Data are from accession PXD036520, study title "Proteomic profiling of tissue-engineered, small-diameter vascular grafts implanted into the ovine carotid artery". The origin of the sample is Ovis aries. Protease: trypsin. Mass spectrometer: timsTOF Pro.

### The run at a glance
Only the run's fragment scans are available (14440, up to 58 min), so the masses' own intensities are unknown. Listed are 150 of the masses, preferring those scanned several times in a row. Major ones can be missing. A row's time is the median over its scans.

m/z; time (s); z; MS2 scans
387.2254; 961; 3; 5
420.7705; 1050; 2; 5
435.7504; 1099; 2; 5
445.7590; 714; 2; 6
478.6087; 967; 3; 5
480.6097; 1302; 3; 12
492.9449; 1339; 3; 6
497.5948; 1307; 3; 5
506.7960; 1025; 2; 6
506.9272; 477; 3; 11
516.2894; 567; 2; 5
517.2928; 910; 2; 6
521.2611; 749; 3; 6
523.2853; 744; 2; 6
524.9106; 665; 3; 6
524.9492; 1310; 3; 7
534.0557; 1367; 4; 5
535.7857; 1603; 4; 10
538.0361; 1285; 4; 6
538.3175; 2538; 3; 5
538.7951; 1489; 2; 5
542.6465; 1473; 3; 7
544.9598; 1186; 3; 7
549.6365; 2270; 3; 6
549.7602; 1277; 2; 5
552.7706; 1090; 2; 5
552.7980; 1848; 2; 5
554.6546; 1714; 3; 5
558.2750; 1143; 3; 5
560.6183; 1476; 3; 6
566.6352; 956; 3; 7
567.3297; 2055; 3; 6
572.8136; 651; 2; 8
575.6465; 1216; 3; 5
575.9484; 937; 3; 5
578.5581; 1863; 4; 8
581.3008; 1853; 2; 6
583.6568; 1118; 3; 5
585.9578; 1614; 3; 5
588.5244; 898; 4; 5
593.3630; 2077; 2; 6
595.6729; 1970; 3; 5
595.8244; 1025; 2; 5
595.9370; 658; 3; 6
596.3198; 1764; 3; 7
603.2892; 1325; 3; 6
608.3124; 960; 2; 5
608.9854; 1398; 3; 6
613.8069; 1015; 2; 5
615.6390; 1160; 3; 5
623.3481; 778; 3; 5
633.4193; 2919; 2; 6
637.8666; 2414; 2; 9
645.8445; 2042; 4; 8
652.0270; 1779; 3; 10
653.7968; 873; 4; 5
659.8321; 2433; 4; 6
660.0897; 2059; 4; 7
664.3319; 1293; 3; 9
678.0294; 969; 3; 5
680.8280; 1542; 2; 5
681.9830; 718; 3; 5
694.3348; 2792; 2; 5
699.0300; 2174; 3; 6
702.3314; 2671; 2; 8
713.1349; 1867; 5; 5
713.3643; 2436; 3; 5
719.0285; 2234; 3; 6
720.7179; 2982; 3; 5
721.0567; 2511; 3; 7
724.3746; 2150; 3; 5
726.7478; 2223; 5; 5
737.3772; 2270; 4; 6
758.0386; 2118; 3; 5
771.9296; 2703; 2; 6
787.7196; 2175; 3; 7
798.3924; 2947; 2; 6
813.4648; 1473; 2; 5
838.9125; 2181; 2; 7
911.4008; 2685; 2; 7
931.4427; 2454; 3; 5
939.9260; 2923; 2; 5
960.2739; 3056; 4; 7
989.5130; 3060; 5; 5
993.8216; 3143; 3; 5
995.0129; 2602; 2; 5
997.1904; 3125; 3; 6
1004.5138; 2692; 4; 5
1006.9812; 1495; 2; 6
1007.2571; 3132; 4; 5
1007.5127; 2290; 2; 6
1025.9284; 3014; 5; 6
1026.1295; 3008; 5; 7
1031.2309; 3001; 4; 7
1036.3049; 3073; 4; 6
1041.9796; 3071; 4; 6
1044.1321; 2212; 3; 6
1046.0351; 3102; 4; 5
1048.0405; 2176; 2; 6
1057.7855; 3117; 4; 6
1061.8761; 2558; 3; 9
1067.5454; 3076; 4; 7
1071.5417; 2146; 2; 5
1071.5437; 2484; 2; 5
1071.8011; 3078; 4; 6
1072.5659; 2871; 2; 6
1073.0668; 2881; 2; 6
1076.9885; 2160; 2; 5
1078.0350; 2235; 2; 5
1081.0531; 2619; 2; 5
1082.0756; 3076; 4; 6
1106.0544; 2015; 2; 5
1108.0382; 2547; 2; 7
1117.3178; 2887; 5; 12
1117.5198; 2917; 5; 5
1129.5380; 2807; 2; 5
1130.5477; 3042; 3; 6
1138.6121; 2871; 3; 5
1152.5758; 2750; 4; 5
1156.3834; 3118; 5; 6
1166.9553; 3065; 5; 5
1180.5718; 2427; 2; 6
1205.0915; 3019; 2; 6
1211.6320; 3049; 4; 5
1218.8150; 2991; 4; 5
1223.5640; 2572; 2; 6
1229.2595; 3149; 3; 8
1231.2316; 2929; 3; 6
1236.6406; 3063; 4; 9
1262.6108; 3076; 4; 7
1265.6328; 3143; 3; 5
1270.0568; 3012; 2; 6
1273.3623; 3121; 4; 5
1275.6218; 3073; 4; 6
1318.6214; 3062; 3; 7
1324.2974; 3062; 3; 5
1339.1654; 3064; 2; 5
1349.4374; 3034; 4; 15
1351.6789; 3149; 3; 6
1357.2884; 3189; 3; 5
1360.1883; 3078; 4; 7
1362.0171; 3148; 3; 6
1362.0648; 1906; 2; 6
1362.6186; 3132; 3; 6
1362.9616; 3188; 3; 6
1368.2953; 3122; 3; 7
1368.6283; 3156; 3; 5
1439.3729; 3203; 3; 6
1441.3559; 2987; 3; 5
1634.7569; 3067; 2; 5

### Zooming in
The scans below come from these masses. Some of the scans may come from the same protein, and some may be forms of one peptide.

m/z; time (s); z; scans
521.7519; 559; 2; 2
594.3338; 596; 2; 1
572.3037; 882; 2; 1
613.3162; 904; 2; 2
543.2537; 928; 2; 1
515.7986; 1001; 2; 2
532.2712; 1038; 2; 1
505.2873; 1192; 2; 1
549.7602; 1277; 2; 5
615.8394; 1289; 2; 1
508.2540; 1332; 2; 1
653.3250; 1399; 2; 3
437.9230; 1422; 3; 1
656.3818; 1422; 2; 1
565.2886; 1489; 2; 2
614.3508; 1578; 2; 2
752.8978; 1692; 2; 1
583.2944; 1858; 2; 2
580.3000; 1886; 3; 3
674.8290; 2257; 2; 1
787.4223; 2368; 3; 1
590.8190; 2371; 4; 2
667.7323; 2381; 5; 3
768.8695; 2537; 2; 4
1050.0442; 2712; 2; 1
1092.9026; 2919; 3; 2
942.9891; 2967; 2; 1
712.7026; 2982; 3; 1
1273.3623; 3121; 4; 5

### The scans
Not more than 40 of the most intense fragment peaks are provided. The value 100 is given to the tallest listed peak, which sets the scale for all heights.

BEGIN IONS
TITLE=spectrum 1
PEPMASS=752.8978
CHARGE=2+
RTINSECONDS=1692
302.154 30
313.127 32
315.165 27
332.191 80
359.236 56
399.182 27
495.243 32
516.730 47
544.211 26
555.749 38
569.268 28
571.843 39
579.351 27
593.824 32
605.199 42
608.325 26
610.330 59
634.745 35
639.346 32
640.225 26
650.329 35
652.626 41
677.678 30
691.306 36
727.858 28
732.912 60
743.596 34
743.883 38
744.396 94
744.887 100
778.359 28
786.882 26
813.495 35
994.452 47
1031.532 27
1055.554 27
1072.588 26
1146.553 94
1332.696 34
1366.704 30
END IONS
Peak identities: 359.24 y_3 +IAR | 691.31 b_5 | 1031.53 b_8 +LIN | 1146.55 b_9 +D | 743.88 parent-H2O++ | 744.40 parent-NH3++
Best hit: NRYQELINDIAR [good, 90%]

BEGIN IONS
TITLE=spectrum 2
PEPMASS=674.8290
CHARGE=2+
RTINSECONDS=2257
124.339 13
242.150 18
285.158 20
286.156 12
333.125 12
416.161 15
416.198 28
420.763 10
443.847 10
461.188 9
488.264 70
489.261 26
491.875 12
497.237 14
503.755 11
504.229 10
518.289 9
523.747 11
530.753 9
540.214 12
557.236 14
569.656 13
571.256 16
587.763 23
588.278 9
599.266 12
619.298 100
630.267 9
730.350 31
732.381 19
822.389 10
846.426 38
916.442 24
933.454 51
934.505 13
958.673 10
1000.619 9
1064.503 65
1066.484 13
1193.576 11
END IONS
Peak identities: 488.26 y_4 | 619.30 y_5 +M | 732.38 y_6 +L | 846.43 y_7 +N | 933.45 y_8 +S | 1064.50 y_9 +M | 285.16 b_2 +[Carbamyl]-IQ | 416.20 b_3 +M | 730.35 b_6 +SNL | 916.44 y_8-NH3 | 523.75 y_9-H2O++ | 588.28 y_10-NH3++ | 599.27 b_5-H2O | 333.13 int MSN
Best hit: [Carbamyl]-IQMSNLMNQAR [good, 90%]

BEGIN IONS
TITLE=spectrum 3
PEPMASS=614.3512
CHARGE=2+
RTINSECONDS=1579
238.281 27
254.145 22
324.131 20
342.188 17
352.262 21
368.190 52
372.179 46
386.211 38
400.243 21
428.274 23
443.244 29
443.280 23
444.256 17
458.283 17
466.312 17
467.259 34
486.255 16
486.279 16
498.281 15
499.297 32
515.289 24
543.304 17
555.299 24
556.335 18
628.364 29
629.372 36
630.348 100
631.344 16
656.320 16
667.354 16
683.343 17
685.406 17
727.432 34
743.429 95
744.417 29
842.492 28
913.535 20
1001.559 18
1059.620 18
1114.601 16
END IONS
Peak identities: none
Best hit: unknown

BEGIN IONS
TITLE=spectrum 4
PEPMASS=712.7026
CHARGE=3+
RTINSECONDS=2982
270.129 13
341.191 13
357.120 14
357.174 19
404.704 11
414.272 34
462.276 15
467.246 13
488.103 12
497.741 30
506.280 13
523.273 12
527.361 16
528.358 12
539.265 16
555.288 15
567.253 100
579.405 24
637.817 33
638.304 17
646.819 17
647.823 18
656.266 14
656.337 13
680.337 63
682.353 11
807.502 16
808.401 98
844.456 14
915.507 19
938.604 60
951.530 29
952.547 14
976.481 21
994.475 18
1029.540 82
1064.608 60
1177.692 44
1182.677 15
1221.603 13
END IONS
Peak identities: 414.27 y_4 | 527.36 y_5 +I | 844.46 y_8 +MGE | 915.51 y_9 +A | 1029.54 y_10 +N | 567.25 b_5 | 680.34 b_6 +I | 808.40 b_7 +Q | 404.70 b_7++ | 994.48 b_8 +W | 497.74 b_8++ | 1221.60 b_10 +LN | 646.82 b_11++ +A | 656.34 y_12-NH3++ | 637.82 b_11-H2O++ | 638.30 b_11-NH3++ | 357.17 int GEIG
Best hit: HTDNVIQWLNAMGEIGLPK [firm, 99%]
Likely co-fragmented peptide: AAVEDPRVLLLDL (2+, m/z 712.41): 938.60 y_8 | 951.53 b_9 | 1064.61 b_10 | 1177.69 b_11 | 1182.68 y_10

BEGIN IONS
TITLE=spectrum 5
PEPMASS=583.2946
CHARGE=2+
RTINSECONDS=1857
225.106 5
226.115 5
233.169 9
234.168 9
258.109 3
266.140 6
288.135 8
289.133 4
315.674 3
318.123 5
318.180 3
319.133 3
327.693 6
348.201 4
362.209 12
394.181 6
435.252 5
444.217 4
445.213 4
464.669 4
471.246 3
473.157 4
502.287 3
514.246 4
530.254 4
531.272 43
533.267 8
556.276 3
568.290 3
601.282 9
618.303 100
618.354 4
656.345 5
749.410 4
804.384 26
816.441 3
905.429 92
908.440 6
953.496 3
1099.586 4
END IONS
Peak identities: 531.27 y_4 | 266.14 y_4++ | 618.30 y_5 +S | 804.38 y_6 +W | 905.43 y_7 +T | 362.21 b_3 +FIT | 318.12 y_2-NH3 | 514.25 y_4-NH3 | 601.28 y_5-NH3 | 394.18 y_6-NH3++ | 444.22 y_7-H2O++ | 288.14 int TW
Best hit: FITWSPVC[Carbamidomethyl]R [firm, 99%]

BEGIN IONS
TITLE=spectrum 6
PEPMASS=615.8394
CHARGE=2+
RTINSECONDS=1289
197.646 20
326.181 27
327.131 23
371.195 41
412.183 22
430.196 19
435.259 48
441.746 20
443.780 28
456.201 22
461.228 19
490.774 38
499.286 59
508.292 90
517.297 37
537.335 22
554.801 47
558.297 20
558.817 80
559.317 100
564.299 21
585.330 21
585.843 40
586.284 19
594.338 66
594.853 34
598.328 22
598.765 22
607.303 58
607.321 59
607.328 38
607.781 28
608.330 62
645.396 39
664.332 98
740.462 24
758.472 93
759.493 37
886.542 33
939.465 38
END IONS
Peak identities: 517.30 y_5 | 645.40 y_6 +K | 758.47 y_7 +L | 886.54 y_8 +Q | 443.78 y_8++ | 508.29 y_9++ +E | 558.82 y_10++ +T | 586.28 b_5 | 499.29 y_5-H2O | 740.46 y_7-H2O | 435.26 y_8-NH3++ | 327.13 b_3-H2O | 607.33 parent-NH3++ | 371.20 int EQL | 559.32 y_10++ isotope
Best hit: [Carbamyl]-ATEQLKALGEK [fair, 70%]

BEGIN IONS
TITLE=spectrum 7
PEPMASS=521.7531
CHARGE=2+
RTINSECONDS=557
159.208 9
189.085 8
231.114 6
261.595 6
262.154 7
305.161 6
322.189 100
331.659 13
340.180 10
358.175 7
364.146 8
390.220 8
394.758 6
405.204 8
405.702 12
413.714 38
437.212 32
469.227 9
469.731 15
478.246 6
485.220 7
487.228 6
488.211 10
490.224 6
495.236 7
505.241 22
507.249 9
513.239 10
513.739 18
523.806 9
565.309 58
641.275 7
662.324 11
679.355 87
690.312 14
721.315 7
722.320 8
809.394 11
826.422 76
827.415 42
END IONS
Peak identities: 322.19 y_2 +FR | 437.21 y_3 +D | 565.31 y_4 +K | 679.36 y_5 +N | 340.18 y_5++ | 826.42 y_6 +F | 413.71 y_6++ | 364.15 b_3 +SEF | 721.32 b_6 +NKD | 305.16 y_2-NH3 | 662.32 y_5-NH3 | 809.39 y_6-NH3 | 405.20 y_6-NH3++ | 469.23 y_7-H2O++ | 189.09 a_2 | 513.24 parent-NH3++ | 358.18 int NKD | 505.24 int FNKD
Best hit: SEFNKDFR [firm, 99%]

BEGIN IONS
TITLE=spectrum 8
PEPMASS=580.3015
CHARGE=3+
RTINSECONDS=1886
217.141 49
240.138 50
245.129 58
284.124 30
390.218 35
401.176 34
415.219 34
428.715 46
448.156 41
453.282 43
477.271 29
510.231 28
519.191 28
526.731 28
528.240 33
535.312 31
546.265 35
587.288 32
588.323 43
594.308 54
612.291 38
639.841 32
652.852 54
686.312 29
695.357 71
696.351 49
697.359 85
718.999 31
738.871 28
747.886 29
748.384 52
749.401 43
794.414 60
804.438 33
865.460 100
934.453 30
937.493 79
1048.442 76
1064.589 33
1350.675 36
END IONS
Peak identities: 390.22 y_3 +WGK | 594.31 y_5 +GF | 695.36 y_6 +T | 794.41 y_7 +V | 865.46 y_8 +A | 1064.59 y_10 +KA | 697.36 y_13++ +AEE | 747.89 y_14++ +T | 804.44 y_15++ +L | 245.13 b_2 +ML | 546.27 b_5 +TAE | 588.32 y_11-H2O++ | 738.87 y_14-H2O++ | 528.24 b_5-H2O | 428.72 b_8-H2O++ | 217.14 a_2 | 415.22 int LTAE
Best hit: MLTAEEKAAVTGFWGK [firm, 99%]

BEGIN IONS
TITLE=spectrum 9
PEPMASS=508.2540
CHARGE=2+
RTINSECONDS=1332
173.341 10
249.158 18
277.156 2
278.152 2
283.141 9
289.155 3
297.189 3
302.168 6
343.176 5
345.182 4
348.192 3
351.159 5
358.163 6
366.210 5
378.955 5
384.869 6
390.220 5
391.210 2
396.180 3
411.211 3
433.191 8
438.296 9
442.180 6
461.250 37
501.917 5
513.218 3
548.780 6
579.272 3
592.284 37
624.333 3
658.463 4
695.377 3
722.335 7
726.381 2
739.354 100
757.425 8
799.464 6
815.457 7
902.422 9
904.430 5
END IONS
Peak identities: 461.25 y_5 | 592.28 y_6 +M | 739.35 y_7 +F | 902.42 y_8 +Y | 277.16 b_2 +IY | 722.34 y_7-NH3 | 249.16 a_2 | 442.18 int YFM | 513.22 int YFMA
Best hit: IYFMAGASR [firm, 98%]

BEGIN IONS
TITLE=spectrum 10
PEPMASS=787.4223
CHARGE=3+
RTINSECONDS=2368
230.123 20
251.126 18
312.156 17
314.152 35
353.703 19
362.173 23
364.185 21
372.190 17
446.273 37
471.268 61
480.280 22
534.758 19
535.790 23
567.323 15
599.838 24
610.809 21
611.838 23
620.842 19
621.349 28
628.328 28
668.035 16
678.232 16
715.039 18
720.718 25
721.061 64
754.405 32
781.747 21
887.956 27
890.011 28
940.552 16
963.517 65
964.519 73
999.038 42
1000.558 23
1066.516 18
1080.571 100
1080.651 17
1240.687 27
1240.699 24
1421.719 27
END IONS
Peak identities: 446.27 y_4 | 940.55 y_8 | 963.52 y_18++ | 999.04 y_19++ +A | 1080.57 y_20++ +Y | 720.72 y_20+++ | 364.19 b_3 +TVY | 781.75 parent-NH3+++
Best hit: TVYAFSARPLAGGEPFHLASLR [tentative, 60%]

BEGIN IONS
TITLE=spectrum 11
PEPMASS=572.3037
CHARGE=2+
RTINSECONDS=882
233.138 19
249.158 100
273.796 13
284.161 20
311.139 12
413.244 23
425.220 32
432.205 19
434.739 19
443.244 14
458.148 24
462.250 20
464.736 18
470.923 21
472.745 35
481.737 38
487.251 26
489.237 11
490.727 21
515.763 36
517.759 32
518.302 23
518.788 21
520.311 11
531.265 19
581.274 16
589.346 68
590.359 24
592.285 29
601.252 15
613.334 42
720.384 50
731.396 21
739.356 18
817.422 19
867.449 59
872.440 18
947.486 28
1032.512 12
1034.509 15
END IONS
Relative to scan 9, this peptide measures about 128.10 Da heavier. Shifted by that mass: that scan's y_5 to 589.35 (y_6 here), y_6 to 720.38 (y_7 here), y_7 to 867.45 (y_8 here).
Peak identities: 518.30 y_5 | 589.35 y_6 +A | 720.38 y_7 +M | 867.45 y_8 +F | 515.76 y_9++ +Y | 425.22 y_8-H2O++ | 249.16 a_2
Best hit: IYFMAGASRK [firm, 99%]

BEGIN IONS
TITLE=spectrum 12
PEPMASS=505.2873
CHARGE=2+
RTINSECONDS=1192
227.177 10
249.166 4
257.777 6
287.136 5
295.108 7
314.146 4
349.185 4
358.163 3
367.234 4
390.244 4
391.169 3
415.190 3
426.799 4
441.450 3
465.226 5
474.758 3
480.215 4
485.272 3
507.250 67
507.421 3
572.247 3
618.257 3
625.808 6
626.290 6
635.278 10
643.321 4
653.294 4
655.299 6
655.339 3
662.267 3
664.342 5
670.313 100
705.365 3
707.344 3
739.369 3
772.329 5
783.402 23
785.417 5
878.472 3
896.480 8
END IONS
Peak identities: 349.19 y_3 +SSR | 507.25 y_5 +GT | 670.31 y_6 +Y | 783.40 y_7 +I | 896.48 y_8 +L | 227.18 b_2 +LL | 653.29 y_6-NH3 | 878.47 y_8-H2O
Best hit: LLIYGTSSR [firm, 99%]

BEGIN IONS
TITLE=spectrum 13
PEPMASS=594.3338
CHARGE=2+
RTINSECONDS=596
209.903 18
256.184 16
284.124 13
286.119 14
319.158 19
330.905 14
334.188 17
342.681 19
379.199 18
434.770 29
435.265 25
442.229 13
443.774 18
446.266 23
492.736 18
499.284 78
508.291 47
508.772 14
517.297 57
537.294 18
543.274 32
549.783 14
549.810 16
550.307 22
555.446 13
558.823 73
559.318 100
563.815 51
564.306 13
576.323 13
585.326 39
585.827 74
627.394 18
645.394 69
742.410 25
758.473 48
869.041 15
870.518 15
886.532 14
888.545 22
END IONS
Peak identities: 446.27 y_4 | 517.30 y_5 +A | 645.39 y_6 +K | 758.47 y_7 +L | 886.53 y_8 +Q | 443.77 y_8++ | 508.29 y_9++ +E | 558.82 y_10++ +T | 543.27 b_5 | 742.41 b_7 +KA | 499.28 y_5-H2O | 627.39 y_6-H2O | 434.77 y_8-H2O++ | 435.27 y_8-NH3++ | 549.81 y_10-H2O++ | 550.31 y_10-NH3++ | 284.12 b_3-H2O | 585.33 parent-H2O++ | 585.83 parent-NH3++
Best hit: ATEQLKALGEK [firm, 99%]

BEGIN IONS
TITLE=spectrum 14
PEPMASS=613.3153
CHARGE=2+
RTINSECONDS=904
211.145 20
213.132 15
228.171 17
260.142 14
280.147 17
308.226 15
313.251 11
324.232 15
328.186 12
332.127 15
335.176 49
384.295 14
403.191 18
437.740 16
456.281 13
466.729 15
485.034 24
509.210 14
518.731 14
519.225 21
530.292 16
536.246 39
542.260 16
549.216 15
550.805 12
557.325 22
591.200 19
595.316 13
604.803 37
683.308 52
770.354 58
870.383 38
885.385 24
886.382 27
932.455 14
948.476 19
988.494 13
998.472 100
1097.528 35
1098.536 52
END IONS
Peak identities: 335.18 y_3 +GMK | 536.25 y_5 +SN | 683.31 y_6 +F | 770.35 y_7 +S | 885.39 y_8 +D | 998.47 y_9 +L | 1097.53 y_10 +V | 228.17 b_2 +KV | 456.28 b_4 +LD | 948.48 b_9 | 260.14 y_2-H2O | 519.23 y_5-NH3 | 211.15 b_2-NH3 | 324.23 b_3-NH3 | 604.80 parent-NH3++ | 328.19 int VLD | 886.38 y_8 isotope
Best hit: KVLDSFSNGMK [firm, 99%]

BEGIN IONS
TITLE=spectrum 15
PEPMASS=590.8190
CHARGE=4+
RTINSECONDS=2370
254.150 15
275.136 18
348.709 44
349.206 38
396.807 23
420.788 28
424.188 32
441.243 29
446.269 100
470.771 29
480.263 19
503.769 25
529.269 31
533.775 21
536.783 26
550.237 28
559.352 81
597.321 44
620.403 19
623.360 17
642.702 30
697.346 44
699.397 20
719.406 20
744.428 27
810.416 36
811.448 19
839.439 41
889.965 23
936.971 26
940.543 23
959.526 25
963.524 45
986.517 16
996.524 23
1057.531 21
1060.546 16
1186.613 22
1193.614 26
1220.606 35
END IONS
Peak identities: 446.27 y_4 | 559.35 y_5 +L | 348.71 y_6++ +H | 940.54 y_8 +PF | 470.77 y_8++ | 963.52 y_18++
Best hit: TVYAFSARPLAGGEPFHLASLR [tentative, 60%]

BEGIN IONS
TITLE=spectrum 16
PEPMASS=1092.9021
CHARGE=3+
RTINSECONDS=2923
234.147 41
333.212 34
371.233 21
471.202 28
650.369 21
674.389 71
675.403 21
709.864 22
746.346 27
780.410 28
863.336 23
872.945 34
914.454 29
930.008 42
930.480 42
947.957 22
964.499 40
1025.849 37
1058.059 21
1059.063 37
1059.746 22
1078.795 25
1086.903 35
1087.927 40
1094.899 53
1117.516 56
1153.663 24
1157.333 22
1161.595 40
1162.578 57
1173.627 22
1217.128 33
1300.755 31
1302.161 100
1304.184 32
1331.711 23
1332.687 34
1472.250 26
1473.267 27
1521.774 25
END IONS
Peak identities: 234.15 y_2 +SK | 333.21 y_3 +V | 674.39 y_6 +PLM | 1161.60 y_10 | 1331.71 y_12 +GI | 709.86 y_13++ +S | 371.23 b_4 | 1153.66 b_11 | 872.95 b_17++ | 1058.06 b_21++ | 1472.25 b_28++ | 1521.77 b_29++ +V | 914.45 y_8-NH3 | 964.50 b_19-NH3++ | 1086.90 parent-NH3+++
Best hit: TVLGELGIN[Deamidated]RVFSNGADLSGITEEQPLMVSK with an M+1 precursor [tentative, 50%]; TVLGELGINRVFSN[Deamidated]GADLSGITEEQPLMVSK with an M+1 precursor [tentative, 40%]

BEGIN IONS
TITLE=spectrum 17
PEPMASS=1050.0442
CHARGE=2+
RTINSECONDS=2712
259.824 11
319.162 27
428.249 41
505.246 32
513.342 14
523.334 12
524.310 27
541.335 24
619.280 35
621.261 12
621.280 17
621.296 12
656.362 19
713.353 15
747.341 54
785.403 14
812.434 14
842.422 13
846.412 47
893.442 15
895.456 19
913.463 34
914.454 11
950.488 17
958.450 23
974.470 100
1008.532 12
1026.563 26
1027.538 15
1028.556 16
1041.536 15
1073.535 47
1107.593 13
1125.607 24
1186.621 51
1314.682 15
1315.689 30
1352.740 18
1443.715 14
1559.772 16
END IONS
Peak identities: 319.16 y_3 +DGK | 505.25 y_4 +W | 619.28 y_5 +N | 747.34 y_6 +Q | 846.41 y_7 +V | 974.47 y_8 +Q | 1073.54 y_9 +V | 1186.62 y_10 +L | 1314.68 y_12 +GA | 1443.72 y_13 +E | 893.44 y_16++ +NLD | 428.25 b_4 | 541.34 b_5 +L | 656.36 b_6 +D | 785.40 b_7 +E | 842.42 b_8 +G | 913.46 b_9 +A | 1125.61 b_11 +LV | 1352.74 b_13 +QV | 713.35 y_13-H2O++ | 524.31 b_5-NH3 | 895.46 b_9-H2O | 1008.53 b_10-H2O | 1107.59 b_11-H2O | 513.34 a_5 | 1041.54 parent-NH3++
Best hit: SIINLDEGALVQVQNWDGK [firm, 99%]

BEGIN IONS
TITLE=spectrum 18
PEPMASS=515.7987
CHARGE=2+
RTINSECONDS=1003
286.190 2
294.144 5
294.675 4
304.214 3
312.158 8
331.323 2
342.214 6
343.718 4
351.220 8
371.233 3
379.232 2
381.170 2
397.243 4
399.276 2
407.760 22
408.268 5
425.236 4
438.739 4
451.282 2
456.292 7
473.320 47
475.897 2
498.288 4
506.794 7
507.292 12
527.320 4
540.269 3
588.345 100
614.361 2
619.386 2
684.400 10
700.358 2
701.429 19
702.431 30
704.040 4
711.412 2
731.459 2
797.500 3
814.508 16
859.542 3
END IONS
Peak identities: 473.32 y_4 | 588.35 y_5 +D | 294.68 y_5++ | 701.43 y_6 +I | 351.22 y_6++ | 814.51 y_7 +L | 407.76 y_7++ | 451.28 y_8++ +S | 286.19 y_2-NH3 | 399.28 y_3-NH3 | 456.29 y_4-NH3 | 684.40 y_6-NH3 | 342.21 y_6-H2O++ | 797.50 y_7-NH3 | 312.16 b_3-H2O | 425.24 b_4-H2O | 540.27 b_5-H2O | 506.79 parent-H2O++ | 507.29 parent-NH3++
Best hit: ESLIDGIKR [good, 95%]

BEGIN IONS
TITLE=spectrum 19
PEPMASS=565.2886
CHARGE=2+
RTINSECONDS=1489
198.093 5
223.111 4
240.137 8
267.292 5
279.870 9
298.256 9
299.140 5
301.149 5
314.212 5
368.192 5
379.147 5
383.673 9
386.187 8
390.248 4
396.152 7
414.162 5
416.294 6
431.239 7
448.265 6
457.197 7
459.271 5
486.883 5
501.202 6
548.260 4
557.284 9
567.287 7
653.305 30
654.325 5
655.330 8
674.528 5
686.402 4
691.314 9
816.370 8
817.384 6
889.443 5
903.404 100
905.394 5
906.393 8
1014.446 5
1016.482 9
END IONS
Peak identities: 653.31 y_5 | 816.37 y_6 +Y | 903.40 y_7 +S | 1016.48 y_8 +I | 314.21 b_3 +LIS | 386.19 y_3-NH3
Best hit: LISYSYMPR [firm, 99%]

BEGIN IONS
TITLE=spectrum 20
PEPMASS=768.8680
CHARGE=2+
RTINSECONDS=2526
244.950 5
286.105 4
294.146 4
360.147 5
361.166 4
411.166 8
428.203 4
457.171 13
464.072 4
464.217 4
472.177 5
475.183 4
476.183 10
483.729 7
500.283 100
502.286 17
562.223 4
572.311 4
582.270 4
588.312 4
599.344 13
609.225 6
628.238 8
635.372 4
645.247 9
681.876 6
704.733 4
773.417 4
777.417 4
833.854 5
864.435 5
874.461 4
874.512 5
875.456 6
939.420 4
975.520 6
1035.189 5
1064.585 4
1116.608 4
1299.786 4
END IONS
Peak identities: 500.28 y_4 | 599.34 y_5 +V | 874.46 y_7 +FQ | 975.52 y_8 +T | 475.18 b_4 | 562.22 b_5 +S | 457.17 b_4-H2O | 645.25 b_6-H2O
Best hit: [Gln->pyro-Glu]-QFTDSTFQVPVER [good, 90%]

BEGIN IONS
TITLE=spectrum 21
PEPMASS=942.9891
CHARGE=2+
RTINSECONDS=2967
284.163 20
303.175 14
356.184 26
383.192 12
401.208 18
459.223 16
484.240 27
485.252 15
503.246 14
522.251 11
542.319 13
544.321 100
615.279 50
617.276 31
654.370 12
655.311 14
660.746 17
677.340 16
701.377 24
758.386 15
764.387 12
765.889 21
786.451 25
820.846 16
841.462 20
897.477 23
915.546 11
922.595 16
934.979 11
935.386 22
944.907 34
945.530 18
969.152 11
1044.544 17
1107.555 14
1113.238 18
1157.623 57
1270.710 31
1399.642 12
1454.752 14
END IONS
Peak identities: 544.32 y_5 | 786.45 y_7 +EI | 1044.54 y_9 +EE | 1157.62 y_10 +L | 1270.71 y_11 +L | 701.38 y_12++ +M | 356.18 b_3 +[Acetyl]-AEL | 484.24 b_4 +Q | 615.28 b_5 +M | 841.46 b_7 +LL | 897.48 y_8-H2O
Best hit: [Acetyl]-AELQMLLEEEIPSGKR [good, 90%]

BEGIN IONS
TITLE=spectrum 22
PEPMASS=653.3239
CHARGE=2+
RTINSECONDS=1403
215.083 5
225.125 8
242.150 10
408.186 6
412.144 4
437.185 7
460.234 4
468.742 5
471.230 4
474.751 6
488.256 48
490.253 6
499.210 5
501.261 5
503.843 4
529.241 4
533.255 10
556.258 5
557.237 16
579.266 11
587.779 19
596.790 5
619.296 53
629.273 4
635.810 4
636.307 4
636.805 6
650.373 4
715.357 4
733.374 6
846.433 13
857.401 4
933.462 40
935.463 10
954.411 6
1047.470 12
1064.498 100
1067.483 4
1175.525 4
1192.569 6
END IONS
Compared with scan 2, this peptide measures about 43.01 Da lighter. The peaks in common include scan 2's y_4, y_5, y_7, y_8 and y_9. Moved by the same mass: that scan's b_2 to 242.15.
Peak identities: 488.26 y_4 | 619.30 y_5 +M | 846.43 y_7 +NL | 933.46 y_8 +S | 1064.50 y_9 +M | 1192.57 y_10 +Q | 596.79 y_10++ | 242.15 b_2 +IQ | 471.23 y_4-NH3 | 715.36 y_6-NH3 | 1047.47 y_9-NH3 | 1175.53 y_10-NH3 | 587.78 y_10-H2O++ | 225.13 b_2-NH3 | 556.26 b_5-H2O | 557.24 b_5-NH3
Best hit: IQMSNLMNQAR [firm, 99%]

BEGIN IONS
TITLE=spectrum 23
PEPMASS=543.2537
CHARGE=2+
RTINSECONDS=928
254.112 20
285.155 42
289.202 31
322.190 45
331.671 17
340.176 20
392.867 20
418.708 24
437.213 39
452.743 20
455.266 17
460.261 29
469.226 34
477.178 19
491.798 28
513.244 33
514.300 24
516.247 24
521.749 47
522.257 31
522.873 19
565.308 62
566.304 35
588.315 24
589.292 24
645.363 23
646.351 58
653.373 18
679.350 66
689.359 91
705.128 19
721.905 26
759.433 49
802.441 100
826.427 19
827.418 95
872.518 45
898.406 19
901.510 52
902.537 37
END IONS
Compared with scan 7, this peptide measures about 43.00 Da heavier. Shared peaks include scan 7's y_2, y_3, y_4, y_5, y_5++ and y_6.
Peak identities: 322.19 y_2 +FR | 437.21 y_3 +D | 565.31 y_4 +K | 679.35 y_5 +N | 340.18 y_5++ | 826.43 y_6 +F | 331.67 y_5-NH3++ | 469.23 y_7-H2O++
Best hit: [Carbamyl]-SEFNKDFR [good, 85%]

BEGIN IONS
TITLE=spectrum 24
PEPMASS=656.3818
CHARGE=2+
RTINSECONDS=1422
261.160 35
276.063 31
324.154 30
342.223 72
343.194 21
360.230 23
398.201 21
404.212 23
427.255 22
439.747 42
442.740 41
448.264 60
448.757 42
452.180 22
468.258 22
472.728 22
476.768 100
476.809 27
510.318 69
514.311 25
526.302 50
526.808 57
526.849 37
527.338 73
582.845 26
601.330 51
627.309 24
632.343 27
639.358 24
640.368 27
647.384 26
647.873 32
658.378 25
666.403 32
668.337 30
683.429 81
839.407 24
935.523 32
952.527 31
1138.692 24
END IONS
Peak identities: 527.34 y_4 | 683.43 y_6 +GV | 342.22 y_6++ | 448.26 y_8++ +PD | 952.53 y_9 +G | 476.77 y_9++ | 526.30 y_10++ +V | 582.85 y_11++ +L | 261.16 b_2 +FL | 360.23 b_3 +V | 514.31 b_5 +GP | 510.32 y_4-NH3 | 666.40 y_6-NH3 | 439.75 y_8-NH3++ | 935.52 y_9-NH3 | 468.26 y_9-NH3++ | 668.34 b_7-H2O | 647.38 parent-H2O++ | 647.87 parent-NH3++ | 526.81 y_10++ isotope
Best hit: FLVGPDGVPVRR [firm, 99%]

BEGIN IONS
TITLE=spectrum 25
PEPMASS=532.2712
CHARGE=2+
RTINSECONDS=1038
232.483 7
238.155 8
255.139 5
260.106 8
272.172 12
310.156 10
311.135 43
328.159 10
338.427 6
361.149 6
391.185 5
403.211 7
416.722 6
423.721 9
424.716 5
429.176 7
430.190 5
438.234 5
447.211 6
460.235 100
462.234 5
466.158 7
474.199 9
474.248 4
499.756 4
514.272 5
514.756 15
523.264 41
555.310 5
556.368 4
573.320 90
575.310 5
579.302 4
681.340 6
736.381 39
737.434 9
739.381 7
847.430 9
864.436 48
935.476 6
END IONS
Peak identities: 272.17 y_2 +PR | 403.21 y_3 +M | 460.24 y_4 +G | 573.32 y_5 +L | 736.38 y_6 +Y | 864.44 y_7 +Q | 935.48 y_8 +A | 328.16 b_3 +QAQ | 310.16 b_3-H2O | 311.14 b_3-NH3 | 474.20 b_4-NH3 | 523.26 parent-H2O++ | 462.23 int QYLG
Best hit: QAQYLGMPR [firm, 99%]

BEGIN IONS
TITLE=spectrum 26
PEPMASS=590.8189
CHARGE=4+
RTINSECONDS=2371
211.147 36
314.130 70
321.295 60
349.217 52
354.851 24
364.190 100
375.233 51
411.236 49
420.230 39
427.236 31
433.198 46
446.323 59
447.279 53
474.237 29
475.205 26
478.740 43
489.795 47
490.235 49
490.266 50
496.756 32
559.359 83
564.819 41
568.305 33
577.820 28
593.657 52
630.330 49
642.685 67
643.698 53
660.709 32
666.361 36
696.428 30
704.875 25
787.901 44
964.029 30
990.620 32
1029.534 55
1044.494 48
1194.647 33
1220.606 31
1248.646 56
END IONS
Peak identities: 375.23 y_3 +SLR | 559.36 y_5 +LA | 696.43 y_6 +H | 593.66 y_17+++ | 642.69 y_18+++ +F | 666.36 y_19+++ +A | 364.19 b_3 +TVY
Best hit: TVYAFSARPLAGGEPFHLASLR [good, 90%]

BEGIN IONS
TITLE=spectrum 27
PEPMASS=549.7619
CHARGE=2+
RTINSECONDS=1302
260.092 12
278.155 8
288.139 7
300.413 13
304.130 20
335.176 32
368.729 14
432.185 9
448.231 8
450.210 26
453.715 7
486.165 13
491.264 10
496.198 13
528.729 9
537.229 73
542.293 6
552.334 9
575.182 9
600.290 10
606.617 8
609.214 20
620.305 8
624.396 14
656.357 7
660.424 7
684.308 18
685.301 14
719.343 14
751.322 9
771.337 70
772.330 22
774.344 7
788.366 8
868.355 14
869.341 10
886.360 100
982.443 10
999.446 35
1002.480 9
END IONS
Peak identities: 278.16 y_2 +MK | 335.18 y_3 +G | 450.21 y_4 +N[Deamidated] | 537.23 y_5 +S | 684.31 y_6 +F | 771.34 y_7 +S | 886.36 y_8 +D | 999.45 y_9 +L | 868.36 y_8-H2O | 869.34 y_8-NH3
Best hit: VLDSFSN[Deamidated]GMK [firm, 98%]

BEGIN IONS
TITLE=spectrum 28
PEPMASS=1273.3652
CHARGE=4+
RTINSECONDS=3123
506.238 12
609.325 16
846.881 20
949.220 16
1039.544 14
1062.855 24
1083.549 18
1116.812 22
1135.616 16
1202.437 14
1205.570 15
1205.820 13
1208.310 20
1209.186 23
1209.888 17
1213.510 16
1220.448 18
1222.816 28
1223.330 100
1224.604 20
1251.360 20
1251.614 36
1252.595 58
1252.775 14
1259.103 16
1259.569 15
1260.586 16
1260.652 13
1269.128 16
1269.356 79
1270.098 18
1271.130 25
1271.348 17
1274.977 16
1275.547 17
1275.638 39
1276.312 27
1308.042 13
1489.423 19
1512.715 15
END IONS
Peak identities: none
Best hit: no peptide assigned

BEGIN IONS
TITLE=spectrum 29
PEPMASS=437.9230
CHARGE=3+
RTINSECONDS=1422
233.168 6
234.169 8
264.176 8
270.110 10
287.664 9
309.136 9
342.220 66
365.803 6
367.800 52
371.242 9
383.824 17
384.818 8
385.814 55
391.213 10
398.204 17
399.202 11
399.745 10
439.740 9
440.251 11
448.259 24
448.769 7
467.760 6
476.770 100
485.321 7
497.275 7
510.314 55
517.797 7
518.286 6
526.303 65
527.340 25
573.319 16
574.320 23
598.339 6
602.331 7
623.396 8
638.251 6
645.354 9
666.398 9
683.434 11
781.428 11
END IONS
The same neutral mass as scan 24, in a different charge state and at about the same time. The peaks in common include scan 24's y_4, y_6, y_6++, y_8++, y_9++ and y_10++.
Peak identities: 527.34 y_4 | 264.18 y_4++ | 683.43 y_6 +GV | 342.22 y_6++ | 448.26 y_8++ +PD | 476.77 y_9++ +G | 526.30 y_10++ +V | 510.31 y_4-NH3 | 666.40 y_6-NH3 | 781.43 y_7-NH3 | 391.21 y_7-NH3++ | 439.74 y_8-NH3++ | 467.76 y_9-H2O++ | 517.80 y_10-NH3++ | 233.17 a_2 | 270.11 int GPD
Best hit: FLVGPDGVPVRR [good, 90%]

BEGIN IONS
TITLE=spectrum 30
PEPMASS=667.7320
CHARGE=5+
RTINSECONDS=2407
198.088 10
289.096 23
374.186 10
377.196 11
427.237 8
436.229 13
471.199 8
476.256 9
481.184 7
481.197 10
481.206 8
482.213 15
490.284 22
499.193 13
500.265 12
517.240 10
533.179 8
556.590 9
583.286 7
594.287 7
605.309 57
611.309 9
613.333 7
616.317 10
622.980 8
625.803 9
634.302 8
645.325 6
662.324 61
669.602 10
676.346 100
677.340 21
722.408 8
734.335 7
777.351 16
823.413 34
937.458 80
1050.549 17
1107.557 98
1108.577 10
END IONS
Peak identities: 436.23 y_3 +NFR | 662.32 y_5 +PE | 777.35 y_6 +D | 481.21 b_4 | 594.29 b_5 +L | 676.35 y_11-H2O++ | 517.24 int C[Carbamidomethyl]DKL
Best hit: HLDDLKGTFAQLSELHC[Carbamidomethyl]DKLHVDPENFR [tentative, 60%]

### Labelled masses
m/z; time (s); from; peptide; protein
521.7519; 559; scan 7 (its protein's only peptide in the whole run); SEFNKDFR; Tetraspanin (A0A836A892) (rests on one peptide)
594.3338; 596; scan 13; ATEQLKALGEK; APOA1
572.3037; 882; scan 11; IYFMAGASRK; Endoplasmin (A0A6P3TF14)
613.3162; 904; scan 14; KVLDSFSNGMK; HBB (or a close relative)
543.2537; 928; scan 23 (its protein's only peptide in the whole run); [Carbamyl]-SEFNKDFR; Tetraspanin (A0A836A892) (rests on one peptide)
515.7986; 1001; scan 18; ESLIDGIKR; Adenosylhomocysteinase (A0A6P3EBV9)
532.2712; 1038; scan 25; QAQYLGMPR; Adenosylhomocysteinase (A0A6P3EBV9)
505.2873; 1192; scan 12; LLIYGTSSR; a variant or close relative of Ig-like domain-containing protein (A0A835ZZR0)
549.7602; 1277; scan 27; VLDSFSN[Deamidated]GMK; HBB (or a close relative)
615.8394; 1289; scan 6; [Carbamyl]-ATEQLKALGEK (uncertain); APOA1, if the peptide is right
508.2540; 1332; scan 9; IYFMAGASR; Endoplasmin (A0A6P3TF14)
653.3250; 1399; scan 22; IQMSNLMNQAR; Uncharacterized protein (A0A6P3EBD5)
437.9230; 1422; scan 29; FLVGPDGVPVRR; GPX1
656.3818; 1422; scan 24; FLVGPDGVPVRR; GPX1
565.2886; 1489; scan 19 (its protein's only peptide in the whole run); LISYSYMPR; Epoxide hydrolase 1 (A0A835ZZ98) (rests on one peptide)
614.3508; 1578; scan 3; unknown; -
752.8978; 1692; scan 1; NRYQELINDIAR; IQGAP1
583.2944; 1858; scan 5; FITWSPVC[Carbamidomethyl]R; GPX1
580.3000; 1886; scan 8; MLTAEEKAAVTGFWGK; HBB (or a close relative)
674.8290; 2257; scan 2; [Carbamyl]-IQMSNLMNQAR; Uncharacterized protein (A0A6P3EBD5)
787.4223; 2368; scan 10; TVYAFSARPLAGGEPFHLASLR (uncertain); GPX1, if the peptide is right
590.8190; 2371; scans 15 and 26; TVYAFSARPLAGGEPFHLASLR; GPX1
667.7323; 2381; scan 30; HLDDLKGTFAQLSELHC[Carbamidomethyl]DKLHVDPENFR (uncertain); HBB (or a close relative), if the peptide is right
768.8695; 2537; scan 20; [Gln->pyro-Glu]-QFTDSTFQVPVER; CP
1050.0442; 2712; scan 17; SIINLDEGALVQVQNWDGK; FABP4
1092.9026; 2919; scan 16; TVLGELGIN[Deamidated]RVFSNGADLSGITEEQPLMVSK with an M+1 precursor (uncertain); Alpha-1-antiproteinase (P12725)
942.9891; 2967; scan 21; [Acetyl]-AELQMLLEEEIPSGKR; ABI1
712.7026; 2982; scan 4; HTDNVIQWLNAMGEIGLPK; IQGAP1
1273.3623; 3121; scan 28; unknown; -

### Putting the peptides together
- Scans 1 and 4: 2 peptides of IQ motif containing GTPase activating protein 1 (IQGAP1, A0AC11C1R8). These scans cover residues 112-130 and 1476-1487 of its 1657 residues.
- Scans 5, 24, 26 and 29: 3 peptides of Glutathione peroxidase 1 (GPX1, A0AC11CAF9). These scans cover residues 18-39, 152-160 and 170-181 of its 205 residues. Scans 10 and 15 may belong here too.
- Scans 8, 14 and 27: 3 peptides of Hemoglobin subunit beta (HBB, P02075). These scans cover residues 1-16 and 65-75 of its 145 residues. Scan 30 may belong here too.
- Scans 9 and 11: 2 peptides of Endoplasmin (JEQ12_014739, A0A6P3TF14). These scans cover residues 538-547 of its 804 residues.
- Scans 18 and 25: 2 peptides of Adenosylhomocysteinase (JEQ12_004573, A0A6P3EBV9). These scans cover residues 197-205 and 413-421 of its 432 residues.